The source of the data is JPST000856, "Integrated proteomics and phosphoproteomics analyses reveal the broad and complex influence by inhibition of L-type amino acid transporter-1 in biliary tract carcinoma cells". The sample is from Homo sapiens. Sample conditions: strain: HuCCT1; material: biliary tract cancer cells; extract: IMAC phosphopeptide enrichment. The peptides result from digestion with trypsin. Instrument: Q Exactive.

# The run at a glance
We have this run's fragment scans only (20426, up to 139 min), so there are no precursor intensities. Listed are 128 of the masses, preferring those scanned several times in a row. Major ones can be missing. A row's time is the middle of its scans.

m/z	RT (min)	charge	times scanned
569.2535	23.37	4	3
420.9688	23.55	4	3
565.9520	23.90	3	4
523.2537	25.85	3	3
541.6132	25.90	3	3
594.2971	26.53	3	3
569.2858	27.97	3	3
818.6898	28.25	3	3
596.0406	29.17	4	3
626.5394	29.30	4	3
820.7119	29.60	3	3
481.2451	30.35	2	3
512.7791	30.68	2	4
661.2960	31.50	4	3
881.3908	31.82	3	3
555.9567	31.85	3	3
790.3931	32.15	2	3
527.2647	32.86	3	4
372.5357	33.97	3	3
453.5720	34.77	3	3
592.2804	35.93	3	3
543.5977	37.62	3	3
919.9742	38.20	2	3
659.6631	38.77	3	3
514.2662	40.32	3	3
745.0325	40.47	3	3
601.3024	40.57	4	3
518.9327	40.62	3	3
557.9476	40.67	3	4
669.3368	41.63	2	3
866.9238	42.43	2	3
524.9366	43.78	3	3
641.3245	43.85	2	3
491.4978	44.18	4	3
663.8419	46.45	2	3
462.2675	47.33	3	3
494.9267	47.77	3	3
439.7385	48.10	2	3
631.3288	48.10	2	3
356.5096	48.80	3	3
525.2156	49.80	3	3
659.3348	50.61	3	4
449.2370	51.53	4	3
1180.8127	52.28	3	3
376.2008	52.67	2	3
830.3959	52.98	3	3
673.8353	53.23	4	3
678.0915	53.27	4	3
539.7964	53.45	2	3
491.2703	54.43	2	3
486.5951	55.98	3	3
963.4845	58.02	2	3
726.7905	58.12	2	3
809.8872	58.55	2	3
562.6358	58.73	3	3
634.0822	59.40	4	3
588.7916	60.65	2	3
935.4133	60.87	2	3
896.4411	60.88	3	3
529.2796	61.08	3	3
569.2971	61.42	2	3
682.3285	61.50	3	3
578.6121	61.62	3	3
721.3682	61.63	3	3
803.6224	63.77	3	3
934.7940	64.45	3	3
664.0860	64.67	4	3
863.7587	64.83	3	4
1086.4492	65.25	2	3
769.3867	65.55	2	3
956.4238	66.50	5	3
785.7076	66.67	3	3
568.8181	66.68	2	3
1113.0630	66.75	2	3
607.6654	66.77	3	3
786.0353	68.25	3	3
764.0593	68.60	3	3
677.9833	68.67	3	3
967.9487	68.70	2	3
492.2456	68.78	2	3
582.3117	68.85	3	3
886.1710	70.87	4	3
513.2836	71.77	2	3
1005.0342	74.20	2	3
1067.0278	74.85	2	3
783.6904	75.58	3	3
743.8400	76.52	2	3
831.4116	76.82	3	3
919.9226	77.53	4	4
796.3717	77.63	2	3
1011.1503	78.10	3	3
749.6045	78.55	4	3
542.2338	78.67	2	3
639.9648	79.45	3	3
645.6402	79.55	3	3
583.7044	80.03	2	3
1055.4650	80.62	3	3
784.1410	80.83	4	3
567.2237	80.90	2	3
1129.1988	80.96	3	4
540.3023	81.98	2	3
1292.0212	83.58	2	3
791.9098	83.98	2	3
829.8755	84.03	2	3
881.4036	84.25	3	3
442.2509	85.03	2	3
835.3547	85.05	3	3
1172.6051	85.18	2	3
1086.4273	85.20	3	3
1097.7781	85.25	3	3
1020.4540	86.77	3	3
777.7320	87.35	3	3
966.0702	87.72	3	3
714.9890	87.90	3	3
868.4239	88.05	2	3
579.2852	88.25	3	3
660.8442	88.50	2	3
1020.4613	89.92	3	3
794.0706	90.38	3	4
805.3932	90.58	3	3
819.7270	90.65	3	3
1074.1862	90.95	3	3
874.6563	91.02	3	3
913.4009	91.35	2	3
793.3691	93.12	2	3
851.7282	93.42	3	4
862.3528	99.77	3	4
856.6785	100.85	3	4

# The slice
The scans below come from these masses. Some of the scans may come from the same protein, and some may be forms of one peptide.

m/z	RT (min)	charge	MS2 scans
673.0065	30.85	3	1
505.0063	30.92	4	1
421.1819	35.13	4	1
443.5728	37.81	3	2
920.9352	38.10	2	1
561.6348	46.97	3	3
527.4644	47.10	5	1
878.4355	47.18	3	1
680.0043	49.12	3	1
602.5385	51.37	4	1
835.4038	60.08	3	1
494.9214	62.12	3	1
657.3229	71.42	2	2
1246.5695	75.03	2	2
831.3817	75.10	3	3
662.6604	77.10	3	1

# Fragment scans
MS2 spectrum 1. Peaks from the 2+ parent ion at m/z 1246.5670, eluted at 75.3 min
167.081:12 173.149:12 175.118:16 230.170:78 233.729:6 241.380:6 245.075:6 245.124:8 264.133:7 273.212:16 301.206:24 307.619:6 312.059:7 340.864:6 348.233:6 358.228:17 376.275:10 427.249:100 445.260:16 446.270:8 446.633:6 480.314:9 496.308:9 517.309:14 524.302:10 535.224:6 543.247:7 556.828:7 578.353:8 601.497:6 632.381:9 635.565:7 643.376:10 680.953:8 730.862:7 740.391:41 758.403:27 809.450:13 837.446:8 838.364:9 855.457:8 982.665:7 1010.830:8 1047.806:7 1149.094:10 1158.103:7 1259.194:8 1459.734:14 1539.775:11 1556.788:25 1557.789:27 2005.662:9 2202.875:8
Proposed peptide: (+229.16)-AGS(+79.97)PFS(+79.97)PPPSSSSLTGEAAISR
Assignment confidence: leaning
Other possibilities: none close
From: PDZ and LIM domain protein 2 (PDLIM2, Q96JY6), if the peptide is right
Assigned peaks:
175.12,y1
230.17,whole tag
245.12,y2-NH3
273.21,a1
301.21,b1
358.23,b2
427.25,b3-H3PO4
446.27,y4
517.31,y5
524.30,b4-H3PO4
838.36,b6-H3PO4
1459.73,y15
1556.79,y16
1557.79,y16 M+1

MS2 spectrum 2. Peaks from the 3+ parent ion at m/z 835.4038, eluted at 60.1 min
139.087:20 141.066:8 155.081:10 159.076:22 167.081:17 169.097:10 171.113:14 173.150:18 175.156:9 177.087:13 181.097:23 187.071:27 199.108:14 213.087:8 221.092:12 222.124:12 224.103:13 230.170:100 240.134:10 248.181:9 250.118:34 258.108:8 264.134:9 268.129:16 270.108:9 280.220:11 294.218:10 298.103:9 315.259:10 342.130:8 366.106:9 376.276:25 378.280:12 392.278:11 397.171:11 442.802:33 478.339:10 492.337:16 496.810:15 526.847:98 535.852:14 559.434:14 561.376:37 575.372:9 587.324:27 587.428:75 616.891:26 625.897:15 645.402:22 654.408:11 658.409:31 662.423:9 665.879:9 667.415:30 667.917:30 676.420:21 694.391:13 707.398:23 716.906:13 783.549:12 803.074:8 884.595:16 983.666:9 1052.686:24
Proposed peptide: (+229.16)-K(+229.16)PVTVS(+79.97)PTTPTS(+79.97)PTEGEAS
Assignment confidence: leaning
Other possibilities: (+229.16)-K(+229.16)PVTVS(+79.97)PTTPTSPT(+79.97)EGEAS, doubtful; (+229.16)-K(+229.16)PVTVS(+79.97)PTTPT(+79.97)SPTEGEAS, doubtful
From: Cytoplasmic dynein 1 light intermediate chain 1 (DYNC1LI1, Q9Y6G9)
Assigned peaks for the leading candidate:
159.08,y2-H2O
177.09,y2
230.17,whole tag
258.11,GEA internal
294.22,b1²⁺
366.11,S(+79.97)PT internal
392.28,b3²⁺
442.80,b4²⁺
492.34,b5²⁺
526.85,b6-H3PO4²⁺
559.43,a1
575.37,b7-H3PO4²⁺
587.43,b1
625.90,b8-H3PO4²⁺
665.88,b8-H2O²⁺
676.42,b9-H3PO4²⁺
783.55,b3
884.60,b4
983.67,b5
1052.69,b6-H3PO4

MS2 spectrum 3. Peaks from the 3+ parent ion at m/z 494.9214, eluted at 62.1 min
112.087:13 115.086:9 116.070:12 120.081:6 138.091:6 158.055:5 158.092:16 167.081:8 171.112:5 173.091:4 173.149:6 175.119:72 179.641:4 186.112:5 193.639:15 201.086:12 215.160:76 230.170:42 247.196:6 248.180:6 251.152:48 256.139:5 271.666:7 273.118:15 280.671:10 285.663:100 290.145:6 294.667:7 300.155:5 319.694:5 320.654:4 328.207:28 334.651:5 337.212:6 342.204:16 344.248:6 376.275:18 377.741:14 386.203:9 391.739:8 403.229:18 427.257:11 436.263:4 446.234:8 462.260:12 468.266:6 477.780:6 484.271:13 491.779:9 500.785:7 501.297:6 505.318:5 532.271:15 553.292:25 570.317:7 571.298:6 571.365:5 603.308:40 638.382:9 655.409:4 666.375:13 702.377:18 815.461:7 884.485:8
Proposed peptide: (+229.16)-RDS(+79.97)IVAELDR
Assignment confidence: confident
Other possibilities: none close
From: Coatomer subunit epsilon (COPE, O14579)
Assigned peaks:
112.09,R-NH3 immonium
158.09,y1-NH3
171.11,VA internal
173.09,AE-CO internal
175.12,y1
193.64,b1²⁺
201.09,AE internal
230.17,whole tag
251.15,b2²⁺
273.12,y2-NH3
285.66,b3-H3PO4²⁺
290.15,y2
300.16,VAE internal
334.65,b3²⁺
342.20,b4-H3PO4²⁺
386.20,y3-NH3
391.74,b5-H3PO4²⁺
403.23,y3
427.26,b6-H3PO4²⁺
462.26,prec-H3PO4³⁺
484.27,b2-NH3
491.78,b7-H3PO4²⁺
501.30,b2
532.27,y4
570.32,b3-H3PO4
603.31,y5
702.38,y6
815.46,y7
884.49,y8-H3PO4

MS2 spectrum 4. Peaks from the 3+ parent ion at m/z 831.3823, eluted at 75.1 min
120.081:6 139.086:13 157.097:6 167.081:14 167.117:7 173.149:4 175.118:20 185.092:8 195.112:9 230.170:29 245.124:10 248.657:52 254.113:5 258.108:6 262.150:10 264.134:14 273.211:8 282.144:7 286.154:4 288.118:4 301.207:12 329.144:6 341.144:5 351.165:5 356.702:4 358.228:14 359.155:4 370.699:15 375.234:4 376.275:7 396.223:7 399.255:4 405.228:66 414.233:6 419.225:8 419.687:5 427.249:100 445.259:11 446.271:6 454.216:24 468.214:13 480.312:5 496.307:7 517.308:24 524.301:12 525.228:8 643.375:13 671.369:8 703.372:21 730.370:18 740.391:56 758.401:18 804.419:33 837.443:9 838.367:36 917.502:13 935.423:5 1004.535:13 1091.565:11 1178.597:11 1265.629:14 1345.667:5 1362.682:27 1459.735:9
Proposed peptide: (+229.16)-AGS(+79.97)PFS(+79.97)PPPSSSSLTGEAAISR
Assignment confidence: confident
Other possibilities: none close
From: PDZ and LIM domain protein 2 (PDLIM2, Q96JY6)
Assigned peaks:
120.08,F immonium
157.10,PS-CO internal
167.08,PS-H2O internal
167.12,PP-CO internal
175.12,y1
185.09,PS internal
195.11,PP internal
230.17,whole tag
245.12,y2-NH3
258.11,GEA internal
262.15,y2
264.13,PPS-H2O internal
273.21,a1
282.14,PPS internal
288.12,TGE internal
301.21,b1
329.14,GEAA internal
358.23,b2
359.16,PSSS internal
375.23,y3
427.25,b3-H3PO4
446.27,y4
517.31,y5
524.30,b4-H3PO4
525.23,b3
671.37,b5-H3PO4
703.37,y7
730.37,y15²⁺
804.42,y8
838.37,b6-H3PO4
917.50,y9
935.42,b7-H3PO4
1004.54,y10
1091.57,y11
1178.60,y12
1265.63,y13
1345.67,y14-NH3
1362.68,y14
1459.74,y15

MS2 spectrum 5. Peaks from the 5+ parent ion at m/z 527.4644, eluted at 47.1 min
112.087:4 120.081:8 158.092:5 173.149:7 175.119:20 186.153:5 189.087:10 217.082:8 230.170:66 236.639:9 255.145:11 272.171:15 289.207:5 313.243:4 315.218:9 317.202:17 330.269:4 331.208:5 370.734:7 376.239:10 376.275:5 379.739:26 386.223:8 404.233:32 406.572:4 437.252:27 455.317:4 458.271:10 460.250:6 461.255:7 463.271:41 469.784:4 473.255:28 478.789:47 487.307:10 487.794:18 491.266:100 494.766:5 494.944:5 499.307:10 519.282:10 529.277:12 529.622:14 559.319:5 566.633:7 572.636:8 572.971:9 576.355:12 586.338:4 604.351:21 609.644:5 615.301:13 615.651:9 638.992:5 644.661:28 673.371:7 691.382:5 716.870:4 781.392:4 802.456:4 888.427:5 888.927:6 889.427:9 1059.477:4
Proposed peptide: (+229.16)-SSSISEEK(+229.16)GDS(+79.97)DDEK(+229.16)PR
Assignment confidence: confident
Other possibilities: none close
From: Apoptotic chromatin condensation inducer in the nucleus (ACIN1, Q9UKV3)
Assigned peaks:
112.09,R-NH3 immonium
158.09,y1-NH3
175.12,y1
189.09,SE-CO internal
217.08,SE internal
230.17,whole tag
255.15,y2-NH3
272.17,y2
289.21,a1
315.22,y3²⁺
317.20,b1
370.73,y4-H2O²⁺
376.24,a2
379.74,y4²⁺
386.22,b2-H2O
404.23,b2
437.25,y5²⁺
455.32,K(+229.16)P internal
463.27,a3
473.26,b3-H2O
487.31,EK(+229.16) internal
491.27,b3
494.77,y6²⁺
529.28,y7-H3PO4²⁺
576.36,a4
586.34,b4-H2O
604.35,b4
615.30,y9-H3PO4²⁺
673.37,b5-H2O
691.38,b5
889.43,b13-H3PO4²⁺

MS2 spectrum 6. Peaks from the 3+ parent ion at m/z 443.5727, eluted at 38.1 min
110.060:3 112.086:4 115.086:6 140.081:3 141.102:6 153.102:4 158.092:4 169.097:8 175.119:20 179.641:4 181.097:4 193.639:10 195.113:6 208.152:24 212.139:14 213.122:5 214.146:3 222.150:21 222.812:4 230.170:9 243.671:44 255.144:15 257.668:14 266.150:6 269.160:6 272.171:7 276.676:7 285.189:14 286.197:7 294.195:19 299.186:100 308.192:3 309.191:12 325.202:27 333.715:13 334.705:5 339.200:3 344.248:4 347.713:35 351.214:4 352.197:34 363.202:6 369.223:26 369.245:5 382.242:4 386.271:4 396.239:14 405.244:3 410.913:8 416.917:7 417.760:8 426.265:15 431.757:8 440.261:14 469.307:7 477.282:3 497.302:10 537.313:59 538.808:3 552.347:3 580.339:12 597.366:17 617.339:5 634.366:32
Proposed peptide: (+229.16)-RGAT(+79.97)PPAPPR
Assignment confidence: confident
Other possibilities: none close
From: Sterile alpha motif domain-containing protein 1 (SAMD1, Q6SPF0)
Assigned peaks:
112.09,R-NH3 immonium
141.10,PA-CO internal
158.09,y1-NH3
169.10,PA internal
175.12,y1
193.64,b1²⁺
195.11,PP internal
222.15,b2²⁺
230.17,whole tag
255.14,y2-NH3
257.67,b3²⁺
266.15,PPA internal
269.16,y5²⁺
272.17,y2
299.19,b4-H3PO4²⁺
347.71,b5-H3PO4²⁺
351.21,y3-H2O
352.20,y3-NH3
363.20,PPAP internal
369.22,y3
386.27,b1
396.24,b6-H3PO4²⁺
410.91,prec-H3PO4³⁺
426.27,b2-NH3
431.76,b7-H3PO4²⁺
440.26,y4
497.30,b3-NH3
537.31,y5
597.37,b4-H3PO4
617.34,y6-NH3
634.37,y6

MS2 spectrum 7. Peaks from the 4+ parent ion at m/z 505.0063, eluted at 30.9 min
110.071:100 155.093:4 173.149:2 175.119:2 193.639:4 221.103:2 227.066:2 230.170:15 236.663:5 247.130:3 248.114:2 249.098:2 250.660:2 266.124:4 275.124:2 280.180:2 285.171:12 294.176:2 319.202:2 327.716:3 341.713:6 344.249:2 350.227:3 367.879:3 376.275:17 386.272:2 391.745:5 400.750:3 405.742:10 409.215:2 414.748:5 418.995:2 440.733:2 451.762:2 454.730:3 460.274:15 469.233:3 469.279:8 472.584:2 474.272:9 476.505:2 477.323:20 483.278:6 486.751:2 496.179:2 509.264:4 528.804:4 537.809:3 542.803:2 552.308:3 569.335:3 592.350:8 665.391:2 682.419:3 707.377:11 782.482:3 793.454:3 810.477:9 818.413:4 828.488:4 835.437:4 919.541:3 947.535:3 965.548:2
Proposed peptide: (+229.16)-RNS(+79.97)LQHHQDDTK(+229.16)
Assignment confidence: confident
Other possibilities: none close
From: Centrosomal protein of 128 kDa (CEP128, Q6ZU80)
Assigned peaks:
110.07,H immonium
193.64,b1²⁺
230.17,whole tag
247.13,HH-CO internal
250.66,b2²⁺
266.12,QH internal
275.12,HH internal
285.17,b3-H3PO4²⁺
341.71,b4-H3PO4²⁺
376.28,y1
386.27,b1
405.74,b5-H3PO4²⁺
409.22,y5-H2O²⁺
454.73,b5²⁺
474.27,b6-H3PO4²⁺
477.32,y2
486.75,y6²⁺
496.18,HQDD internal
542.80,b7-H3PO4²⁺
569.34,b3-H3PO4
592.35,y3
682.42,b4-H3PO4
707.38,y4
810.48,b5-H3PO4
818.41,y5-NH3
835.44,y5
947.54,b6-H3PO4

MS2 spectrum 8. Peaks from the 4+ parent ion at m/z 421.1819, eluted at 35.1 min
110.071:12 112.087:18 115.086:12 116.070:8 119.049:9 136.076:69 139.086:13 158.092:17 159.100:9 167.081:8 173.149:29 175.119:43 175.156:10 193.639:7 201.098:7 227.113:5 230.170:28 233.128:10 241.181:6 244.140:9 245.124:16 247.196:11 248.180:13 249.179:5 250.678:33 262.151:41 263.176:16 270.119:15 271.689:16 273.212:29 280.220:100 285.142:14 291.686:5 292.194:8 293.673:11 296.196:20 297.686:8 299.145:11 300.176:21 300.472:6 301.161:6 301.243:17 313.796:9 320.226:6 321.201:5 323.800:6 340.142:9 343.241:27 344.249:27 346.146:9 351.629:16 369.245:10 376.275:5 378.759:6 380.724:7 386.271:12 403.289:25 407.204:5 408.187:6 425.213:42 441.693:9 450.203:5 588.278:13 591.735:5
Proposed peptide: no confident match

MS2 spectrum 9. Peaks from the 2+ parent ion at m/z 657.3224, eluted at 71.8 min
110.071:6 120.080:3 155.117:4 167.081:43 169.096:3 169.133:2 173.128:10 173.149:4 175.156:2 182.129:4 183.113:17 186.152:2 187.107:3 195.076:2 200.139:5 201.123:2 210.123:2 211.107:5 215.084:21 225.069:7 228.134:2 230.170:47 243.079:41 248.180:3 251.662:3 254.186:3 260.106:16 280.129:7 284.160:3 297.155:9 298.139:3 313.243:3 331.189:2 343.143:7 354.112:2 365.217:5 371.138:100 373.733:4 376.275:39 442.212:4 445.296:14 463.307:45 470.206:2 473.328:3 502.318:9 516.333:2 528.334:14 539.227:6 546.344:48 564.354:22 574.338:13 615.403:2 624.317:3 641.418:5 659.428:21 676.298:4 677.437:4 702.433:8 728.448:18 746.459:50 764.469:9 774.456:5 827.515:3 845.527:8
Proposed peptide: (+42.01)-T(+79.97)MNVLEAGK(+229.16)
Assignment confidence: fairly confident
Other possibilities: none close
From: Deleted in esophageal cancer 1 (DELEC1, Q9P2X7)
Assigned peaks:
230.17,whole tag
365.22,y5-NH3²⁺
371.14,b3-H3PO4
373.73,y5²⁺
376.28,y1
470.21,b4-H3PO4
728.45,y5-H2O
746.46,y5
827.52,y6-H2O
845.53,y6

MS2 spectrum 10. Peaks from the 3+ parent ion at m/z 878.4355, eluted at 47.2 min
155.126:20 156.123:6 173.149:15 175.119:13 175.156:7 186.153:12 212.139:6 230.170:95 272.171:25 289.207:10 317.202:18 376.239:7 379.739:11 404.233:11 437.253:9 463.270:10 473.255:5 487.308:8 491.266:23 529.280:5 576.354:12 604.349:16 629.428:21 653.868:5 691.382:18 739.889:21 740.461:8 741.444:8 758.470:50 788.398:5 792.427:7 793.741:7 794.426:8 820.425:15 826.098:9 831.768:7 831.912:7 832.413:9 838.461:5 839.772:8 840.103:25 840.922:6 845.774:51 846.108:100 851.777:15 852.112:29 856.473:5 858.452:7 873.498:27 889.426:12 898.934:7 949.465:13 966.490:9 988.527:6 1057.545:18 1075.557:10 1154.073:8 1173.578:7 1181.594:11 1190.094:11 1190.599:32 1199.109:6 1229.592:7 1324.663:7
Same neutral mass as scan 5, in a different charge state and at about the same time. The peaks in common include scan 5's b2, b3, b4, b5, y1, y2, y4²⁺ and y5²⁺.
Proposed peptide: (+229.16)-SSSISEEK(+229.16)GDS(+79.97)DDEK(+229.16)PR
Assignment confidence: confident
Other possibilities: none close
From: Apoptotic chromatin condensation inducer in the nucleus (ACIN1, Q9UKV3)
Assigned peaks:
175.12,y1
230.17,whole tag
272.17,y2
289.21,a1
317.20,b1
376.24,a2
379.74,y4²⁺
404.23,b2
437.25,y5²⁺
463.27,a3
473.26,b3-H2O
487.31,EK(+229.16) internal
491.27,b3
529.28,y7-H3PO4²⁺
576.35,a4
604.35,b4
629.43,y3
653.87,b8²⁺
691.38,b5
739.89,b10²⁺
740.46,y4-H2O
741.44,y4-NH3
758.47,y4
792.43,a6
820.43,b6
831.91,b12-H3PO4²⁺
832.41,b12-H3PO4²⁺ M+1
845.77,prec-H3PO4³⁺
846.11,prec-H3PO4³⁺ M+1
856.47,y5-NH3
858.45,y11-H3PO4²⁺
873.50,y5
889.43,b13-H3PO4²⁺
949.47,b7
966.49,y13-H3PO4²⁺
988.53,y6
1057.55,y7-H3PO4
1229.59,y9-H3PO4

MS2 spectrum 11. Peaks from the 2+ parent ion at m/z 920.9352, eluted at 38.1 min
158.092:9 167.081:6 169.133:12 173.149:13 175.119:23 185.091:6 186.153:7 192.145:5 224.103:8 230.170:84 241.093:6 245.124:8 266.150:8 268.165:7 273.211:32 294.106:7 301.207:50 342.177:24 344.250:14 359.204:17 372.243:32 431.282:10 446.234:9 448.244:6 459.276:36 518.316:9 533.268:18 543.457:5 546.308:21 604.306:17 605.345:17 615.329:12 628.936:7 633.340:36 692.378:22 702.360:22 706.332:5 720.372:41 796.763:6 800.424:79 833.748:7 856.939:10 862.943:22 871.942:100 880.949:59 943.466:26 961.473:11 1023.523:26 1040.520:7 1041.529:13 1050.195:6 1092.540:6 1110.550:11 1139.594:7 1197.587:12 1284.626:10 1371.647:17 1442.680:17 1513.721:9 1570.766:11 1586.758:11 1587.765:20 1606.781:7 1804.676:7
Proposed peptide: (+229.16)-AASSSSPGS(+79.97)PVASSPSR
Assignment confidence: fairly confident
Other possibilities: none close
From: Golgi-specific brefeldin A-resistance guanine nucleotide exchange factor 1 (GBF1, Q92538)
Assigned peaks:
158.09,y1-NH3
167.08,SP-H2O internal
175.12,y1
185.09,SP internal
230.17,whole tag
245.12,y2-NH3
268.17,PVA internal
273.21,a1
301.21,b1
342.18,y3-NH3
344.25,a2
359.20,y3
372.24,b2
431.28,a3
446.23,y4
459.28,b3
518.32,a4
533.27,y5
546.31,b4
604.31,y6
605.35,a5
615.33,b5-H2O
633.34,b5
692.38,a6
702.36,b6-H2O
720.37,b6
800.42,y8
871.94,prec-H3PO4²⁺
943.47,b9-H3PO4
1023.52,y11-H3PO4
1040.52,b10-H3PO4
1110.55,y12-H3PO4
1139.59,b11-H3PO4
1197.59,y13-H3PO4
1284.63,y14-H3PO4
1371.65,y15-H3PO4
1442.68,y16-H3PO4

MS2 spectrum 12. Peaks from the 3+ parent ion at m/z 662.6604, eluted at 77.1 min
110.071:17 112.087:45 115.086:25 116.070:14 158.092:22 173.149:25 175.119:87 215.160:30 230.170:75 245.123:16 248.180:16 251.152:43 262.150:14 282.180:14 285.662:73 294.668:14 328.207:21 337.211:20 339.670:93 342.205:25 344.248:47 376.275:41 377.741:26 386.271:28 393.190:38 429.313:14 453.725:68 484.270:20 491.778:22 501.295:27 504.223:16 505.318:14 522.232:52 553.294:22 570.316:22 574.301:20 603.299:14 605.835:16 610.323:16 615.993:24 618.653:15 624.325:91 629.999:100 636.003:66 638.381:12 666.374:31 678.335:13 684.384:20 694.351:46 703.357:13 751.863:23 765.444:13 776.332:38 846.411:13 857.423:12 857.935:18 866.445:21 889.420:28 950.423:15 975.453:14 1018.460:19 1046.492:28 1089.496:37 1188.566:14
Compared with scan 3, the neutral mass is about 503.22 Da heavier. The peaks in common include that scan's b2, b2²⁺ and y1.
Proposed peptide: (+229.16)-RDS(+79.97)IVAELDREMSR
Assignment confidence: confident
Other possibilities: none close
From: Coatomer subunit epsilon (COPE, O14579)
Assigned peaks:
112.09,R-NH3 immonium
158.09,y1-NH3
175.12,y1
230.17,whole tag
245.12,y2-NH3
251.15,b2²⁺
262.15,y2
285.66,b3-H3PO4²⁺
339.67,y5²⁺
342.21,b4-H3PO4²⁺
386.27,b1
393.19,y3
453.73,y7²⁺
484.27,b2-NH3
491.78,b7-H3PO4²⁺
501.30,b2
504.22,y4-H2O
522.23,y4
570.32,b3-H3PO4
603.30,y10²⁺
605.84,b9-H3PO4²⁺
630.00,prec-H3PO4³⁺
678.34,y5
694.35,y12-H3PO4²⁺
751.86,y13-H3PO4²⁺
776.33,y6-NH3
889.42,y7-NH3
1018.46,y8-NH3
1089.50,y9-NH3
1188.57,y10-NH3

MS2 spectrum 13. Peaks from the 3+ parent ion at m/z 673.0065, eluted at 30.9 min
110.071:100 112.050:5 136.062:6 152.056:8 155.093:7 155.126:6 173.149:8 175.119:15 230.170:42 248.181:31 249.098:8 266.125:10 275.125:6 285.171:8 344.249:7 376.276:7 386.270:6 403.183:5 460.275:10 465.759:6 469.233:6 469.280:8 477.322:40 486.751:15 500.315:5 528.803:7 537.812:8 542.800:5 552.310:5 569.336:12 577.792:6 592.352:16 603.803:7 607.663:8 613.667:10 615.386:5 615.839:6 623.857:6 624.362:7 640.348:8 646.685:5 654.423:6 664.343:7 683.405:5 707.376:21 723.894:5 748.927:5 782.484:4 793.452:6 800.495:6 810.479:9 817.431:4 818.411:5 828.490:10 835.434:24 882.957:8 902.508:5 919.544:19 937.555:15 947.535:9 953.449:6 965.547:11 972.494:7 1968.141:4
Same neutral mass as scan 7, at another charge and at about the same time. The peaks in common include scan 7's b1, y1, y2, y3, y4, y5 and y6²⁺.
Proposed peptide: (+229.16)-RNS(+79.97)LQHHQDDTK(+229.16)
Assignment confidence: confident
Other possibilities: none close
From: Centrosomal protein of 128 kDa (CEP128, Q6ZU80)
Assigned peaks:
110.07,H immonium
230.17,whole tag
266.13,QH internal
275.13,HH internal
285.17,b3-H3PO4²⁺
376.28,y1
386.27,b1
403.18,QHH internal
477.32,y2
486.75,y6²⁺
500.32,b2
542.80,b7-H3PO4²⁺
569.34,b3-H3PO4
592.35,y3
640.35,prec-H3PO4³⁺
664.34,b9-H3PO4²⁺
707.38,y4
810.48,b5-H3PO4
817.43,y5-H2O
818.41,y5-NH3
835.43,y5
947.54,b6-H3PO4
972.49,y6

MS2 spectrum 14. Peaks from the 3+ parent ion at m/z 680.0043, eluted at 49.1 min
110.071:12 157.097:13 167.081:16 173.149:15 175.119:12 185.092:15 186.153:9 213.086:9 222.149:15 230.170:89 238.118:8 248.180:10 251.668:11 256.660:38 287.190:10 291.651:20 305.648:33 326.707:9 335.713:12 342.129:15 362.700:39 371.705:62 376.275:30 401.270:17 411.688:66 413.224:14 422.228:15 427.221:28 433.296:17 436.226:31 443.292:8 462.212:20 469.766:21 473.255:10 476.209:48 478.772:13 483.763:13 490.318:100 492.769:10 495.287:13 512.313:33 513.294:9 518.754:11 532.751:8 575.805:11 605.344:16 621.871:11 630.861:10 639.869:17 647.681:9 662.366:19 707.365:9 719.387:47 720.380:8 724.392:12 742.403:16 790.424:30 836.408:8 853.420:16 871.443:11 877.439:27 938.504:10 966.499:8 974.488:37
Proposed peptide: (+229.16)-GRS(+79.97)PDELPSAGGDGGK(+229.16)
Assignment confidence: confident
Other possibilities: none close
From: Protein diaphanous homolog 1 (DIAPH1, O60610)
Assigned peaks:
157.10,PS-CO internal
167.08,PS-H2O internal
185.09,PS internal
213.09,PD internal
222.15,b2²⁺
230.17,whole tag
256.66,b3-H3PO4²⁺
287.19,b1
305.65,b3²⁺
342.13,PDE internal
362.70,b5-H3PO4²⁺
376.28,y1
411.69,b5²⁺
427.22,b6-H3PO4²⁺
433.30,y2
443.29,b2
476.21,b6²⁺
483.76,b7-H3PO4²⁺
490.32,y3
512.31,b3-H3PO4
532.75,b7²⁺
575.81,b9-H3PO4²⁺
605.34,y4
662.37,y5
719.39,y6
724.39,b5-H3PO4
790.42,y7

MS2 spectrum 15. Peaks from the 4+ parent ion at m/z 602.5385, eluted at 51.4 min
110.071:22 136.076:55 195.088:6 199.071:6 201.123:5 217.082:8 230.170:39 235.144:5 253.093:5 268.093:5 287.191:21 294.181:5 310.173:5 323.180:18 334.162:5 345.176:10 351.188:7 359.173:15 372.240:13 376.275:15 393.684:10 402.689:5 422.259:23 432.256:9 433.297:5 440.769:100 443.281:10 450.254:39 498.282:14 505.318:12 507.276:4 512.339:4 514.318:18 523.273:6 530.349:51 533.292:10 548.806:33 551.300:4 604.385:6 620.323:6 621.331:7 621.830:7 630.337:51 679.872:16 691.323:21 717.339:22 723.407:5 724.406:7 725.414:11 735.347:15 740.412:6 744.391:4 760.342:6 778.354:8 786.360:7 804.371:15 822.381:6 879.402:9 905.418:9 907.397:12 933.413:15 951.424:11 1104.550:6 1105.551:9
Proposed peptide: (+229.16)-GYTS(+79.97)DSEVYTDHGRPGK(+229.16)
Assignment confidence: leaning
Other possibilities: (+229.16)-GYTSDS(+79.97)EVYTDHGRPGK(+229.16), doubtful; (+229.16)-GYT(+79.97)SDSEVYTDHGRPGK(+229.16), doubtful
From: Golgi-specific brefeldin A-resistance guanine nucleotide exchange factor 1 (GBF1, Q92538)
Assigned peaks for the leading candidate:
110.07,H immonium
136.08,Y immonium
195.09,HG internal
199.07,SE-H2O internal
217.08,SE internal
230.17,whole tag
253.09,DH internal
287.19,b1
294.18,y6³⁺
351.19,HGR internal
372.24,y5²⁺
376.28,y1
422.26,a2
432.26,y6-NH3²⁺
433.30,y2
440.77,y6²⁺
450.25,b2
498.28,y7²⁺
512.34,y3-H2O
530.35,y3
533.29,b3-H2O
548.81,y8²⁺
551.30,b3
620.32,b4-H3PO4
621.33,y9-H2O²⁺
621.83,y9-NH3²⁺
630.34,y9²⁺
679.87,y10²⁺
735.35,b5-H3PO4
744.39,y11²⁺
822.38,b6-H3PO4
951.42,b7-H3PO4

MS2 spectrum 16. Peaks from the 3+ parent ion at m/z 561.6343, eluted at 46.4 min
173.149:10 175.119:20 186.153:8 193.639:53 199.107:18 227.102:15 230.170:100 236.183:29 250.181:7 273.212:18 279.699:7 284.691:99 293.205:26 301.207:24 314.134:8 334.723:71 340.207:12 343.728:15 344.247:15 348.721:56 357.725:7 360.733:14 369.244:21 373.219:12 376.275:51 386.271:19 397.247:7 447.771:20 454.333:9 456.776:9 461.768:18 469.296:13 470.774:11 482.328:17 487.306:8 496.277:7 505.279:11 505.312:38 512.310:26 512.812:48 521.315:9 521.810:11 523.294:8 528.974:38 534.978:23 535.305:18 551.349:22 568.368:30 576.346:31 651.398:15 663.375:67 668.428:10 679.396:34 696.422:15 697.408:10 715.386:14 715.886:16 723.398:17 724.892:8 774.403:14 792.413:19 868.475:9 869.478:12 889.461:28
Proposed peptide: (+229.16)-RLS(+79.97)QPESAEK(+229.16)
Assignment confidence: confident
Other possibilities: none close
From: Apoptotic chromatin condensation inducer in the nucleus (ACIN1, Q9UKV3)
Assigned peaks:
193.64,b1²⁺
230.17,whole tag
250.18,b2²⁺
284.69,b3-H3PO4²⁺
314.13,PES internal
348.72,b4-H3PO4²⁺
376.28,y1
386.27,b1
397.25,b5-H3PO4²⁺
461.77,b6-H3PO4²⁺
482.33,b2-NH3
487.31,y2-H2O
505.28,b7-H3PO4²⁺
505.31,y2
528.97,prec-H3PO4³⁺

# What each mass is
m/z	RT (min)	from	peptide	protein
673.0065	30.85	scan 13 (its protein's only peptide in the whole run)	(+229.16)-RNS(+79.97)LQHHQDDTK(+229.16)	CEP128 (rests on one peptide)
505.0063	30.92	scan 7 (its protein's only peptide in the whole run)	(+229.16)-RNS(+79.97)LQHHQDDTK(+229.16)	CEP128 (rests on one peptide)
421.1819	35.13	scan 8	unknown	-
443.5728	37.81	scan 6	(+229.16)-RGAT(+79.97)PPAPPR	SAMD1
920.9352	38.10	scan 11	(+229.16)-AASSSSPGS(+79.97)PVASSPSR	GBF1
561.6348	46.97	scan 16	(+229.16)-RLS(+79.97)QPESAEK(+229.16)	ACIN1
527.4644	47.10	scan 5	(+229.16)-SSSISEEK(+229.16)GDS(+79.97)DDEK(+229.16)PR	ACIN1
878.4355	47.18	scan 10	(+229.16)-SSSISEEK(+229.16)GDS(+79.97)DDEK(+229.16)PR	ACIN1
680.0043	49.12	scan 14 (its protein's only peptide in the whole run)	(+229.16)-GRS(+79.97)PDELPSAGGDGGK(+229.16)	DIAPH1 (rests on one peptide)
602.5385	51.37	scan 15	(+229.16)-GYTS(+79.97)DSEVYTDHGRPGK(+229.16) (site uncertain)	GBF1
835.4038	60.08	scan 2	(+229.16)-K(+229.16)PVTVS(+79.97)PTTPTS(+79.97)PTEGEAS (site uncertain)	DYNC1LI1
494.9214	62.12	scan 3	(+229.16)-RDS(+79.97)IVAELDR	COPE
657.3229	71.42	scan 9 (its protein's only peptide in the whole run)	(+42.01)-T(+79.97)MNVLEAGK(+229.16)	DELEC1 (rests on one peptide)
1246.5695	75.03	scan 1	(+229.16)-AGS(+79.97)PFS(+79.97)PPPSSSSLTGEAAISR (uncertain)	PDLIM2, if the peptide is right
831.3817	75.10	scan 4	(+229.16)-AGS(+79.97)PFS(+79.97)PPPSSSSLTGEAAISR	PDLIM2
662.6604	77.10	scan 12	(+229.16)-RDS(+79.97)IVAELDREMSR	COPE

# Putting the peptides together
- Scans 3 and 12: 2 peptides of Coatomer subunit epsilon (COPE, O14579). These scans cover residues 97-110 of its 308 residues.
- Scans 5, 10 and 16: 2 peptides of Apoptotic chromatin condensation inducer in the nucleus (ACIN1, Q9UKV3). These scans cover residues 206-222 and 708-717 of its 1341 residues.
- Scans 11 and 15: 2 peptides of Golgi-specific brefeldin A-resistance guanine nucleotide exchange factor 1 (GBF1, Q92538). These scans cover residues 1316-1332 and 1777-1793 of its 1860 residues.